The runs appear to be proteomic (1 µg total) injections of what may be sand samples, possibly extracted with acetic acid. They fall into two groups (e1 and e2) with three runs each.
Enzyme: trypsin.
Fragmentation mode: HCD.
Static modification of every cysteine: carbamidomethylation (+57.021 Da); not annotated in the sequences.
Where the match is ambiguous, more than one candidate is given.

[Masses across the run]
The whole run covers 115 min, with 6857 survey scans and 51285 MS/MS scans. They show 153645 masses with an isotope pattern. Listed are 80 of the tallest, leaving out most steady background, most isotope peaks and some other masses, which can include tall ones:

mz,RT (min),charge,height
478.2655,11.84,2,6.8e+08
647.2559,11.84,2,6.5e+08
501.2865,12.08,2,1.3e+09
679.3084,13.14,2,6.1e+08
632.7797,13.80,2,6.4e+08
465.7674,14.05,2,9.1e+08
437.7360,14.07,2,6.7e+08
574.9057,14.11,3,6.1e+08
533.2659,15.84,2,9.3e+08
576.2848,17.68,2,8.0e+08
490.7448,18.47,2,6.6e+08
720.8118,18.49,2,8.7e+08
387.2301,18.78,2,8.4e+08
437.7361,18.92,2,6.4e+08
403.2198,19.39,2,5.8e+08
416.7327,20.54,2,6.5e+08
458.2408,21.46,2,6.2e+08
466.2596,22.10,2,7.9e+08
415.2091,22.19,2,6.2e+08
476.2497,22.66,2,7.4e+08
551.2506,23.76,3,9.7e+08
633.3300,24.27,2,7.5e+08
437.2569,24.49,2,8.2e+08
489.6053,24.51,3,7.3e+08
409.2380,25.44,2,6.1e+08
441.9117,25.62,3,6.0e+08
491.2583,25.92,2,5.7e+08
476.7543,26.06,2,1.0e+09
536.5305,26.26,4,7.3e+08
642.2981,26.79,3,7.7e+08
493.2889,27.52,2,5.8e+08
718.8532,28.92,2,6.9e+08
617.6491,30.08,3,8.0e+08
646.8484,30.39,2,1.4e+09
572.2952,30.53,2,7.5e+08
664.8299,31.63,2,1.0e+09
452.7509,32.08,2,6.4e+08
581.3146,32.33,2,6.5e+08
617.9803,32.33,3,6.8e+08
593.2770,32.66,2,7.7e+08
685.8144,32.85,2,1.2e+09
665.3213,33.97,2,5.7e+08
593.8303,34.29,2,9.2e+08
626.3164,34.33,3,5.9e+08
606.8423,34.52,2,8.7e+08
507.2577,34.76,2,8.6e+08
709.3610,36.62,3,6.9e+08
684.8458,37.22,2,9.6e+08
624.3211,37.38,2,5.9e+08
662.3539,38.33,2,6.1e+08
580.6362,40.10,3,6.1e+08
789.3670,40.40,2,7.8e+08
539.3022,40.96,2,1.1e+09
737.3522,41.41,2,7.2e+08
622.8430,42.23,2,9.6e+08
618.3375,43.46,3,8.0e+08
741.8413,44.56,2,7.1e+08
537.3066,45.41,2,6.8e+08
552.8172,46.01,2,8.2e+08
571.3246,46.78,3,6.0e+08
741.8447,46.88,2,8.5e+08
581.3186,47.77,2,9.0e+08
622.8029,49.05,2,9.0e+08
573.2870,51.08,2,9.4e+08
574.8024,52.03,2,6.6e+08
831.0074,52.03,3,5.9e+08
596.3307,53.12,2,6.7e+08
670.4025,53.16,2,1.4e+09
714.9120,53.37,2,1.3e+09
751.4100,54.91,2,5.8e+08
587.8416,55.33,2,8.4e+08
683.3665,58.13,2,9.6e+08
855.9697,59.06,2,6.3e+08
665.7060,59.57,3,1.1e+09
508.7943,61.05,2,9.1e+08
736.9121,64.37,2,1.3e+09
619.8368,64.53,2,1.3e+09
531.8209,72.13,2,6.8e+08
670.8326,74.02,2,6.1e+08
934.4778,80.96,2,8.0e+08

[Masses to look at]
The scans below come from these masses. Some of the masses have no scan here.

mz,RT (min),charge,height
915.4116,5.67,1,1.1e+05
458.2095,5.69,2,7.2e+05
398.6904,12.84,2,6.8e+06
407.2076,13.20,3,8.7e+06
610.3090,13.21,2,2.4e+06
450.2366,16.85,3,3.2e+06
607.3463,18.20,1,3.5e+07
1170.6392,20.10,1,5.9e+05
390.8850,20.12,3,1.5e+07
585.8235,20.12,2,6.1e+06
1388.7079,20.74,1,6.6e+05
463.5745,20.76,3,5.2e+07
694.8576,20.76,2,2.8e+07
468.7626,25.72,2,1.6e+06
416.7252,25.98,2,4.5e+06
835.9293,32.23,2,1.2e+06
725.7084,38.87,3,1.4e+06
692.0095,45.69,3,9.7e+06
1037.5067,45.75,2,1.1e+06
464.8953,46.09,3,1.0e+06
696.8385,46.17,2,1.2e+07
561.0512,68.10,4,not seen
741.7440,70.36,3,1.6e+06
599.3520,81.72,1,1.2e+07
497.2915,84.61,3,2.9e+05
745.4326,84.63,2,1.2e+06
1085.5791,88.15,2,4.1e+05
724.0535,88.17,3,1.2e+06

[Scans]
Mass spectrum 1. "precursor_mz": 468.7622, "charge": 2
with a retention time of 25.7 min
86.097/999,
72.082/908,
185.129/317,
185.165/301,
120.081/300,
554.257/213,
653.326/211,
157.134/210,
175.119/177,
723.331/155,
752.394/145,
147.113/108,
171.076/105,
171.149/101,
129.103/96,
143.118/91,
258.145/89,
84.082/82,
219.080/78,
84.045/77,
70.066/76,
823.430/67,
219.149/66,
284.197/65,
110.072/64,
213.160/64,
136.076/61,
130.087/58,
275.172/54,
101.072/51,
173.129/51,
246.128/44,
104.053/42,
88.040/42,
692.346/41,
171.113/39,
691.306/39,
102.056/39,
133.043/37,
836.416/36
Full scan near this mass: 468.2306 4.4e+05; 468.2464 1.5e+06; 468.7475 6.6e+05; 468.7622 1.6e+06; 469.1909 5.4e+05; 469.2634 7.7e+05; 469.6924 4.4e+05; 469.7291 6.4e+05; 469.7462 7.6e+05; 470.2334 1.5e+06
Fragment annotation: y1 175.12; y4 554.26; y5 653.33; y6 752.39; y7 823.43; b2 185.13; b3 284.20; a2 157.13; internal AV-CO 143.12; internal AV 171.11; Imm-V 72.08; Imm-L/I 86.10; Imm-D 88.04; Imm-Y 136.08
Ranked matches:
1) LAVVTYDR (prob. 99%)

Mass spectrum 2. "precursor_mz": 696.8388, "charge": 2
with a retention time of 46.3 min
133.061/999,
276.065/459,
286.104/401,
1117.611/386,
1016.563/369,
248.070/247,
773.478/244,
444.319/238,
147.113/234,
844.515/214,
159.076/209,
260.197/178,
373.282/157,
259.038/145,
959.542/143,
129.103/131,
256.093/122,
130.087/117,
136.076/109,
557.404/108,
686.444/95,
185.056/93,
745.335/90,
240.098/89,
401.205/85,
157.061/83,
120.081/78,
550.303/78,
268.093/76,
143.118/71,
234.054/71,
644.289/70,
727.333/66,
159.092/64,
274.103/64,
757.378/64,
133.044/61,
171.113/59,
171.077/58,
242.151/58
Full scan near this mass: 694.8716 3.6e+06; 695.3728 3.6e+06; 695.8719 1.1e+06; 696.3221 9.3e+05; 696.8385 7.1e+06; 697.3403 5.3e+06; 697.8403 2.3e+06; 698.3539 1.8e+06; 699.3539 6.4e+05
Fragment annotation: y1 147.11; y2 260.20; y3 373.28; y4 444.32; y5 557.40; y6 686.44; y7 773.48; y8 844.52; y9 959.54; y10 1016.56; y11 1117.61; b2 276.07; y1-H2O 129.10; y1-NH3 130.09; y11-H2O 2+ 550.30; a2 248.07; internal TG 159.08; internal TGD-H2O 256.09; internal TGD 274.10; internal ASEI 401.21; Imm-C(cam) 133.04
Ranked matches:
1) DCTGDASEIALLK (prob. 99%)

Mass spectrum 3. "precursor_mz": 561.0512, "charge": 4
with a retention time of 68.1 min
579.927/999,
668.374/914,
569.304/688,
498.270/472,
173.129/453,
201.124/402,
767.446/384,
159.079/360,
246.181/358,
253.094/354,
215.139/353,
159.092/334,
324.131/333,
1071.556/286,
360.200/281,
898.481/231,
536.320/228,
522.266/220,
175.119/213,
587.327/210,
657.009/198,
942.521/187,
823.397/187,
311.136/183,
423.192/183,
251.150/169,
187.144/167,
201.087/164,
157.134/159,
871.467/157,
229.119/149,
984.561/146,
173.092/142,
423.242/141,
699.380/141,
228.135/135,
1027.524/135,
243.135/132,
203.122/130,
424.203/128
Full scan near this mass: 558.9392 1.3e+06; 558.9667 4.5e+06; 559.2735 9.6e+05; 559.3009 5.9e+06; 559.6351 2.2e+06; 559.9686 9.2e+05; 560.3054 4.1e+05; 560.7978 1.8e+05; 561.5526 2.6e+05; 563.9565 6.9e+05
Fragment annotation: y2 246.18; y4 498.27; y5 569.30; y6 668.37; y7 767.45; y8 898.48; y9 1027.52; y18 3+ 657.01; b2 159.08; internal AHD 324.13
Ranked matches:
1) SAISVVHLYTAAEMVVAHDVK selected as M+1 (prob. 90%)

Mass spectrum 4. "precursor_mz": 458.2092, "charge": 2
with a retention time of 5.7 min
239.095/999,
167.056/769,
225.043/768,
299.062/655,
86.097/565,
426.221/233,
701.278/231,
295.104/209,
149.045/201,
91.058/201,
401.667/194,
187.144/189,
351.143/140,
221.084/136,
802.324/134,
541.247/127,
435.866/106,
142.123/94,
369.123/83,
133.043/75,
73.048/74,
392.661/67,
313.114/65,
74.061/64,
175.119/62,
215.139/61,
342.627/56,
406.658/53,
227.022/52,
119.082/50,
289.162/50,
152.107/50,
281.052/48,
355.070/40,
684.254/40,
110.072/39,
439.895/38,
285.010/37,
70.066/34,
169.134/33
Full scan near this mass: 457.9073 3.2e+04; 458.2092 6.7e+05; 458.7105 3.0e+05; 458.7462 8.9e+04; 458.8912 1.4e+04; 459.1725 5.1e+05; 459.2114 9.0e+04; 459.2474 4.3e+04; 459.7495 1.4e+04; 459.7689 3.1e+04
Fragment annotation: y1 175.12; y2 289.16; y3 426.22; y4 541.25; y5 701.28; y5 2+ 351.14; y6 802.32; y6 2+ 401.67; b2 215.14; y5-NH3 684.25; y5-NH3 2+ 342.63; y6-H2O 2+ 392.66; a2 187.14; Imm-T 74.06; Imm-L/I 86.10; Imm-H 110.07; Imm-C(cam) 133.04
Ranked matches:
1) LTCDHNR (prob. 99%)

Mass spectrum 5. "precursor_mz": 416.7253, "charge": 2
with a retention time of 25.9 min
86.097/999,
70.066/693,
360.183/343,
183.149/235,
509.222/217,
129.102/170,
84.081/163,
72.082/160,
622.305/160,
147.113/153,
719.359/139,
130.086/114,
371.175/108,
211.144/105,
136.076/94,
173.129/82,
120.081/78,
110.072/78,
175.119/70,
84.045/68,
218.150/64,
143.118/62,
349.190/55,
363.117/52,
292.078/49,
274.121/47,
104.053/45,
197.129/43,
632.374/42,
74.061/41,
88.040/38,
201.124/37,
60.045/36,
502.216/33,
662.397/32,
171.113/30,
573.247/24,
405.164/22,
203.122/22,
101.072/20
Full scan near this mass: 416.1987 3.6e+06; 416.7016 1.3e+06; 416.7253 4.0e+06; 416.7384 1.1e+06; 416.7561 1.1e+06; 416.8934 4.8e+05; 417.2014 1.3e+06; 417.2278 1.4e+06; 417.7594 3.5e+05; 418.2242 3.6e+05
Fragment annotation: y1 147.11; y2 218.15; y3 349.19; y4 509.22; y5 622.31; y6 719.36; y6 2+ 360.18; b2 211.14; y1-H2O 129.10; y1-NH3 130.09; y2-NH3 201.12; a2 183.15; internal IC 274.12; internal CM 292.08; internal CMA 363.12; internal PIC 371.18; internal ICM 405.16; internal PICM 502.22; Imm-P 70.07; Imm-K-NH3 84.08; Imm-L/I 86.10; Imm-M 104.05
Ranked matches:
1) LPICMAK (prob. 99%)

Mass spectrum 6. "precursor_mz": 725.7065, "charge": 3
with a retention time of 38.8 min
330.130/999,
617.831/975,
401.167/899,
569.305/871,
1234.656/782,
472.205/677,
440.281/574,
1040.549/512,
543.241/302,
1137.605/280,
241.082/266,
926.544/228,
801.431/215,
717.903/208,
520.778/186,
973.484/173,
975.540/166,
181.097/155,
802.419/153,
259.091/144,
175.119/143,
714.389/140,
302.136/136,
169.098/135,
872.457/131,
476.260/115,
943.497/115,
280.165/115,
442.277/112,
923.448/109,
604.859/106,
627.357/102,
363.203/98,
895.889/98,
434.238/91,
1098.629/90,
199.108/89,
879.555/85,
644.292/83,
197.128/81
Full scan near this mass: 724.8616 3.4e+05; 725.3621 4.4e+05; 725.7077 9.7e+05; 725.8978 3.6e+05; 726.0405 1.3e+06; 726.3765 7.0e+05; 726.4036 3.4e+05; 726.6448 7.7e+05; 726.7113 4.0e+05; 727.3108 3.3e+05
Fragment annotation: y1 175.12; y4 442.28; y6 627.36; y7 714.39; y9 872.46; y10 943.50; y11 1040.55; y11 2+ 520.78; y12 1137.61; y12 2+ 569.31; y13 1234.66; y13 2+ 617.83; b2 259.09; b3 330.13; b4 401.17; b5 472.21; b6 543.24; b7 644.29; b2-H2O 241.08; b10-H2O 923.45; a3 302.14; internal PA 169.10; internal TP-H2O 181.10; internal VP 197.13; internal TP 199.11; internal PPPA 363.20; internal PPPAA 434.24
Ranked matches:
1) [+42.0106]-TDAAAATPTVPPPAASSANPAVR (prob. 99%)

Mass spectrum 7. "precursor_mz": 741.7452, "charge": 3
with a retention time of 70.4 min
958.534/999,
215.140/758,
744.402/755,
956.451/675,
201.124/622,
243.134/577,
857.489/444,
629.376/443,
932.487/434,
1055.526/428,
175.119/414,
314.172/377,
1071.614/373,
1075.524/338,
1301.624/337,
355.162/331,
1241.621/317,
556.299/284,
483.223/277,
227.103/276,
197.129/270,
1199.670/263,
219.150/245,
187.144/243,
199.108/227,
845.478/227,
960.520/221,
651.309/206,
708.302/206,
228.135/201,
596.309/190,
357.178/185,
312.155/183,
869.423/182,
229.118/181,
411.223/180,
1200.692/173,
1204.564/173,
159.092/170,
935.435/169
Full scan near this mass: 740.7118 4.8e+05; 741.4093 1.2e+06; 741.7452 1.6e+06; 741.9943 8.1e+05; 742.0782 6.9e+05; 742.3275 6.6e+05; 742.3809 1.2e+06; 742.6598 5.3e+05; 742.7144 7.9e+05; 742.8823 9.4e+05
Fragment annotation: y1 175.12; y5 629.38; y6 744.40; y7 857.49; y8 958.53; y9 1071.61; y11 1199.67; b2 243.13; b3 314.17; b5 556.30; a2 215.14; internal PE-CO 199.11; internal ID-CO 201.12; internal PE 227.10; internal VQ 228.14; internal ID 229.12; internal PEQ 355.16; internal PEQGA 483.22; internal PEQGAI 596.31
Ranked matches:
1) EIAIEIPEQGAITIDNVQLR selected as M+1 (prob. 98%)

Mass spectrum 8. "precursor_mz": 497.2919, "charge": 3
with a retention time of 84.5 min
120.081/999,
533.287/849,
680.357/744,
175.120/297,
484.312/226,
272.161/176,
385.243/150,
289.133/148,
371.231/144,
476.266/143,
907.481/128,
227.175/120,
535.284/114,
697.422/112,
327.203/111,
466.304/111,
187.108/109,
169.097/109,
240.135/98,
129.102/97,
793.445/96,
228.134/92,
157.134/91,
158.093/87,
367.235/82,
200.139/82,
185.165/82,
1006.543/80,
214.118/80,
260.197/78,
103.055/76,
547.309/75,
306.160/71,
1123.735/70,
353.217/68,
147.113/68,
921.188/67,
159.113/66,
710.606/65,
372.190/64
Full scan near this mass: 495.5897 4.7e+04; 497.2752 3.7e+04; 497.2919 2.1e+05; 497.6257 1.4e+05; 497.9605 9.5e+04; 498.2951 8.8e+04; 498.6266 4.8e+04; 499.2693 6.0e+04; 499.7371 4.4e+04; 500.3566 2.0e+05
Fragment annotation: y1 175.12; y2 306.16; y4 476.27; y5 533.29; y6 680.36; y7 793.45; y8 907.48; y9 1006.54; b2 187.11; b4 371.23; b5 484.31; b7 697.42; y1-NH3 158.09; y2-NH3 289.13; b2-H2O 169.10; b3-H2O 240.14; b4-H2O 353.22; b5-H2O 466.30; a2 159.11; internal NI-CO 200.14; internal VN 214.12; internal IL 227.18; internal NI 228.13; internal SAI 272.16; internal LVN 327.20; internal SAIL 385.24; Imm-F 120.08
Ranked matches:
1) VSAILVNIFGGIMR (prob. 99%)

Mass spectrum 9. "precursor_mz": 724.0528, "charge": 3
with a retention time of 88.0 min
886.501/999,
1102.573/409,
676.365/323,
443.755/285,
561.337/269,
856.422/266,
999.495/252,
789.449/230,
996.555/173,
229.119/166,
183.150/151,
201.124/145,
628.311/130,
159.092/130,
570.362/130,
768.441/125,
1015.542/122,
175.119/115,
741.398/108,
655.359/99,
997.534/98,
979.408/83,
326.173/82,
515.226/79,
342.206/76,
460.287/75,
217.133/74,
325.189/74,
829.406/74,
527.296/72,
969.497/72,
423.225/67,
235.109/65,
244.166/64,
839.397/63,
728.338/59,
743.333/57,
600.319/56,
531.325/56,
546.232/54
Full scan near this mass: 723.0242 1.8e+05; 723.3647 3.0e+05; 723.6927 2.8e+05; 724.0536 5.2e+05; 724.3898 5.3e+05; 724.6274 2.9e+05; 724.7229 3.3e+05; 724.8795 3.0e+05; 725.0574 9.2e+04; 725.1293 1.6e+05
Fragment annotation: y1 175.12; y4 460.29; y5 561.34; y6 676.37; y7 789.45; y8 886.50; y8 2+ 443.76; y9 1015.54; y10 1102.57; b4 515.23; b5 628.31; b6 741.40; b7 856.42; b8 969.50; y9-H2O 997.53; b7-NH3 839.40; a5 600.32; internal ID-CO 201.12; internal ID 229.12; internal PLD 326.17; internal LID 342.21; Imm-W 159.09
Ranked matches:
1) WAEQLIDLVSEPLDTTIAR (prob. 99%)

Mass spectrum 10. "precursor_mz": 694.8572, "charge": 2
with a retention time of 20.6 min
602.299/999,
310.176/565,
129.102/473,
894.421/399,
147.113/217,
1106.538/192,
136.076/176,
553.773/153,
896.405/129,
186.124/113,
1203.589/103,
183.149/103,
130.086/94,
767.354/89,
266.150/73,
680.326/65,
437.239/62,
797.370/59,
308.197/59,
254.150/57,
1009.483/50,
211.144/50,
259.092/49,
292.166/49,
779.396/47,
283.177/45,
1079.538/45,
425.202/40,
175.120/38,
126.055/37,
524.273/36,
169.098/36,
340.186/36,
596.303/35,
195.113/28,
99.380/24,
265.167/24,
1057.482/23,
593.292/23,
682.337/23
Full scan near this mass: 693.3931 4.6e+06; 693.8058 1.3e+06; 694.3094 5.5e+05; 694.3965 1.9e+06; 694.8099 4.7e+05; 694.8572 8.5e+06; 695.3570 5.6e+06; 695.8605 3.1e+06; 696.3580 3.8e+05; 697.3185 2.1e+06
Fragment annotation: y1 147.11; y2 310.18; y3 425.20; y4 524.27; y7 767.35; y8 896.41; y9 1009.48; y10 1106.54; y10 2+ 553.77; y11 1203.59; y11 2+ 602.30; b2 186.12; b3 283.18; b11 1079.54; y1-H2O 129.10; y1-NH3 130.09; y2-H2O 292.17; y11-H2O 2+ 593.29; b2-NH3 169.10; b3-H2O 265.17; b3-NH3 266.15; internal PI-CO 183.15; internal PP 195.11; internal PI 211.14; internal PPI 308.20; internal PIE 340.19; internal PPIE 437.24; Imm-Y 136.08
Ranked matches:
1) GKPPIEGGEVDYK (prob. 99%)

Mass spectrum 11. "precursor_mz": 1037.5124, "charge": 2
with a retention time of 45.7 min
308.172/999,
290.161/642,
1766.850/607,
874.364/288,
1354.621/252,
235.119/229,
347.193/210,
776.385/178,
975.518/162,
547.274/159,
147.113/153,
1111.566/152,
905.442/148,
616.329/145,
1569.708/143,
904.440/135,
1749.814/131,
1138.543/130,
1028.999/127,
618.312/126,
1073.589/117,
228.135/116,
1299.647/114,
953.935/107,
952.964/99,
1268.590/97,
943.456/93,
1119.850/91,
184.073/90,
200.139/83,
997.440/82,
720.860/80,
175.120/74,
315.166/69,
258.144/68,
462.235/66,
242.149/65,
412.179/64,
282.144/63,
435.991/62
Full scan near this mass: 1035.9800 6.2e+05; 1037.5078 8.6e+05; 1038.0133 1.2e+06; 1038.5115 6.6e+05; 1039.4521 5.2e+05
Fragment annotation: y1 147.11; y3 347.19; y5 547.27; y6 618.31; y8 776.39; y9 904.44; y11 1138.54; y13 1354.62; y17 1766.85; b3 308.17; y2-H2O 258.14; y17-NH3 1749.81; y18-H2O 2+ 943.46; b3-H2O 290.16; parent-NH3 2+ 1029.00; internal HP 235.12; y9 isotope 905.44
Ranked matches:
1) GIHPTTISESFQSAAAEAEK (prob. 90%)

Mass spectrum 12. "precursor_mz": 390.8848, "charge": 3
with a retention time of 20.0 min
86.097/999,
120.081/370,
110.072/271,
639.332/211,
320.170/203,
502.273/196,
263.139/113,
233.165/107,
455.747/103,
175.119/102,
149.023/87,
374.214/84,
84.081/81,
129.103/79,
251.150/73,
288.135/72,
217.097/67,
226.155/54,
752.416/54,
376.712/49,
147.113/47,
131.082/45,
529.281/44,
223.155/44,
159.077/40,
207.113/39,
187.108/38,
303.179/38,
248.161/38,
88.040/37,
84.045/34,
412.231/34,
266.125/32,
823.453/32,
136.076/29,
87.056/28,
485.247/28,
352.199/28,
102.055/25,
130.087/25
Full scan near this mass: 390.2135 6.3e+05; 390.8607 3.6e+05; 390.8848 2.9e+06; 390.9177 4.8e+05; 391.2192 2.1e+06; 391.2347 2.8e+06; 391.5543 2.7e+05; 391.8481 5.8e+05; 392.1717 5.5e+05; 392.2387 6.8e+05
Fragment annotation: y1 175.12; y2 303.18; y3 374.21; y4 502.27; y5 639.33; y5 2+ 320.17; y6 752.42; y6 2+ 376.71; y7 823.45; y7 2+ 412.23; y8 2+ 455.75; y9 2+ 529.28; y4-NH3 485.25; a2 233.17; internal SA-CO 131.08; internal SA 159.08; internal LH-CO 223.16; internal LH 251.15; internal HQ 266.13; Imm-Q-NH3 84.05; Imm-L/I 86.10; Imm-H 110.07; Imm-F 120.08
Ranked matches:
1) IFSALHQAQR (prob. 99%)

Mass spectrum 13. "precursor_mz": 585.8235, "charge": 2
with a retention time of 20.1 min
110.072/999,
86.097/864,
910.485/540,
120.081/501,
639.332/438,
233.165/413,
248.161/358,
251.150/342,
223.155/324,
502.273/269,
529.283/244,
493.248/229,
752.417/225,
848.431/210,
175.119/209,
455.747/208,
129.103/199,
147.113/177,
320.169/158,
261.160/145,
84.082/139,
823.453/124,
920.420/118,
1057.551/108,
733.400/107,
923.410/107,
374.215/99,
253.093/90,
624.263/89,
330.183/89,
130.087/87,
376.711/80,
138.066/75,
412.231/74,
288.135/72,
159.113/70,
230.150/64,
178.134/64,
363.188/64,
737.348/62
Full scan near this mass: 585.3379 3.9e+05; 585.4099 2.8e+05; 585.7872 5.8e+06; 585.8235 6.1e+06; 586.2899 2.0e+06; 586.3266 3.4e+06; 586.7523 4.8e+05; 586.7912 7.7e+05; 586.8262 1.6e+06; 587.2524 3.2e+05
The same neutral mass as scan 12, at another charge and at about the same time. Recurring here: that scan's y5, y5 2+, y6, y6 2+, y7, y7 2+, y8 2+ and y9 2+.
Fragment annotation: y1 175.12; y3 374.22; y4 502.27; y5 639.33; y5 2+ 320.17; y6 752.42; y6 2+ 376.71; y7 823.45; y7 2+ 412.23; y8 910.49; y8 2+ 455.75; y9 1057.55; y9 2+ 529.28; b2 261.16; b3-H2O 330.18; a2 233.17; Imm-L/I 86.10; Imm-H 110.07; Imm-F 120.08
Ranked matches:
1) IFSALHQAQR (prob. 99%)
Another precursor seems to contribute: HLEDELADTK, charge 2, m/z 585.79; its peaks: y1 147.11; y2 248.16; b2 251.15; y3 363.19; b5 624.26; b6 737.35; y8 920.42; b8 923.41

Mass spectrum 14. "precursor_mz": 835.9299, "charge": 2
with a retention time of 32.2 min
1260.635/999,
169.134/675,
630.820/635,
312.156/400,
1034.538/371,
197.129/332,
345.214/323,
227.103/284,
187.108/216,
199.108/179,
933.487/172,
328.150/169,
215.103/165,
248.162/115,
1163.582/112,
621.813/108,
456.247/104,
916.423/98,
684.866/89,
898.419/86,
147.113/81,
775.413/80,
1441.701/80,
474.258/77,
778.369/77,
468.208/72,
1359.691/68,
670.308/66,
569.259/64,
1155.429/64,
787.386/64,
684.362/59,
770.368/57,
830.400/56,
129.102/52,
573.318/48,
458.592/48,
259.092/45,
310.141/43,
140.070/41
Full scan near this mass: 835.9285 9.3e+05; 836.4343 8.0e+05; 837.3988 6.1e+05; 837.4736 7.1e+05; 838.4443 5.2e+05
Fragment annotation: y1 147.11; y2 248.16; y3 345.21; y4 474.26; y5 573.32; y7 775.41; y9 933.49; y10 1034.54; y11 1163.58; y12 1260.64; y12 2+ 630.82; y13 1359.69; b2 215.10; b3 312.16; y1-H2O 129.10; y4-H2O 456.25; y12-H2O 2+ 621.81; a2 187.11; internal VP-CO 169.13; internal VP 197.13; internal PT 199.11; internal PE 227.10; internal PET-H2O 310.14; internal PET 328.15
Ranked matches:
1) DVPVPETSATTVEPTK (prob. 99%)

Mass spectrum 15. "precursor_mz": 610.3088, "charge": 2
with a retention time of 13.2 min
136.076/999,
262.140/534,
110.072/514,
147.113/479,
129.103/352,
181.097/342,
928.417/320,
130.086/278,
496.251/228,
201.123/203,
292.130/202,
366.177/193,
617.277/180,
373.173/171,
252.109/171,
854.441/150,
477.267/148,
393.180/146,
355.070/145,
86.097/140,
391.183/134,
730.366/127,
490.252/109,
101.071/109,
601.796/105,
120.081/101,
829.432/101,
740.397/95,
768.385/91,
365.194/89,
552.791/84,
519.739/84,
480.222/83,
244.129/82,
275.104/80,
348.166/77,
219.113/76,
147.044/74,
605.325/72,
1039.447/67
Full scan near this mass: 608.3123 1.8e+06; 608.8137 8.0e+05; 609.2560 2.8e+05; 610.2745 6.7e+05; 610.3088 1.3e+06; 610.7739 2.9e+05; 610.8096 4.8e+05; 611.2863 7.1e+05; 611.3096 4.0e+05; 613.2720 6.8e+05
Fragment annotation: y1 147.11; y2 262.14; y3 391.18; y4 490.25; y6 740.40; y7 854.44; y8 2+ 496.25; y9 2+ 552.79; b3 366.18; b4 480.22; b5 617.28; b6 730.37; b7 829.43; y1-H2O 129.10; y1-NH3 130.09; y2-H2O 244.13; y3-H2O 373.17; b3-H2O 348.17; a2 201.12; parent-NH3 2+ 601.80; internal HN 252.11; internal LHN 365.19; Imm-L/I 86.10; Imm-H 110.07
Ranked matches:
1) DLHNHLVEDK (prob. 99%)
Another precursor seems to contribute: YQCYQSGSVK, charge 2, m/z 610.27; its peaks: b2 292.13; y5 477.27; y6 605.33; y7 768.39; y8 928.42

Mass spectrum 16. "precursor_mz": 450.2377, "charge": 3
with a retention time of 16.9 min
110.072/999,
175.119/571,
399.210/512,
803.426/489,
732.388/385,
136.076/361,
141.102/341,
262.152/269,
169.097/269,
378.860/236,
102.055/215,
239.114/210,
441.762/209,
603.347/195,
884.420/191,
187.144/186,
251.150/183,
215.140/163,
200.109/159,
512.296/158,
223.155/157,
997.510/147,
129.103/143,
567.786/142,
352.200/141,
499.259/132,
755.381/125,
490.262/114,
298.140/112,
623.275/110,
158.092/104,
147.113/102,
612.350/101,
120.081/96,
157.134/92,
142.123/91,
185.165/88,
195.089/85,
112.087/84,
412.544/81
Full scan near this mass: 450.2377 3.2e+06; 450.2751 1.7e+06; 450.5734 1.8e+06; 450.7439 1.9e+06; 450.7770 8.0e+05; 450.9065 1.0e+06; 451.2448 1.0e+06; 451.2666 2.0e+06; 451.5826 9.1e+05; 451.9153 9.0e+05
Fragment annotation: y1 175.12; y2 262.15; y3 399.21; y3 2+ 200.11; y4 512.30; y6 755.38; y7 884.42; y8 997.51; y8 2+ 499.26; y9 2+ 567.79; y9 3+ 378.86; y10 3+ 412.54; b2 215.14; b3 352.20; y1-NH3 158.09; a2 187.14; internal HL-CO 223.16; internal TH 239.11; internal HL 251.15; Imm-E 102.06; Imm-H 110.07; Imm-R-NH3 112.09
Ranked matches:
1) ITHLENELHSR (prob. 99%)

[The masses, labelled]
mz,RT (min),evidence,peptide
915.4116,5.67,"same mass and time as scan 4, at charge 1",LTCDHNR
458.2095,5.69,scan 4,LTCDHNR
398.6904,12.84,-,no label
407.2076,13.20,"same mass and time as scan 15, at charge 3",DLHNHLVEDK
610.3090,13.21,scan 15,DLHNHLVEDK
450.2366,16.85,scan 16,ITHLENELHSR
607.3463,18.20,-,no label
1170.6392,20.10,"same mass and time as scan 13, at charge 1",IFSALHQAQR
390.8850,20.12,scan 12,IFSALHQAQR
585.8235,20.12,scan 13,IFSALHQAQR
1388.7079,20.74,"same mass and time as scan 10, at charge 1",GKPPIEGGEVDYK
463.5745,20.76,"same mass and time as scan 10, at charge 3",GKPPIEGGEVDYK
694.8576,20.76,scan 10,GKPPIEGGEVDYK
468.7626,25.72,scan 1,LAVVTYDR
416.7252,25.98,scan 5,LPICMAK
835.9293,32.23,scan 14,DVPVPETSATTVEPTK
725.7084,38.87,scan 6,[+42.0106]-TDAAAATPTVPPPAASSANPAVR
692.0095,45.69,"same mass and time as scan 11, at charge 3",GIHPTTISESFQSAAAEAEK
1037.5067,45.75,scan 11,GIHPTTISESFQSAAAEAEK
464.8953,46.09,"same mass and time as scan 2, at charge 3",DCTGDASEIALLK
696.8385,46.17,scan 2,DCTGDASEIALLK
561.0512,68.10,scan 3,SAISVVHLYTAAEMVVAHDVK selected as M+1
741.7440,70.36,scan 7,EIAIEIPEQGAITIDNVQLR selected as M+1
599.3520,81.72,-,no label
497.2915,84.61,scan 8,VSAILVNIFGGIMR
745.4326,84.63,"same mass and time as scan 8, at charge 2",VSAILVNIFGGIMR
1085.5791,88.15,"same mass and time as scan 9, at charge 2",WAEQLIDLVSEPLDTTIAR
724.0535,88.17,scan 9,WAEQLIDLVSEPLDTTIAR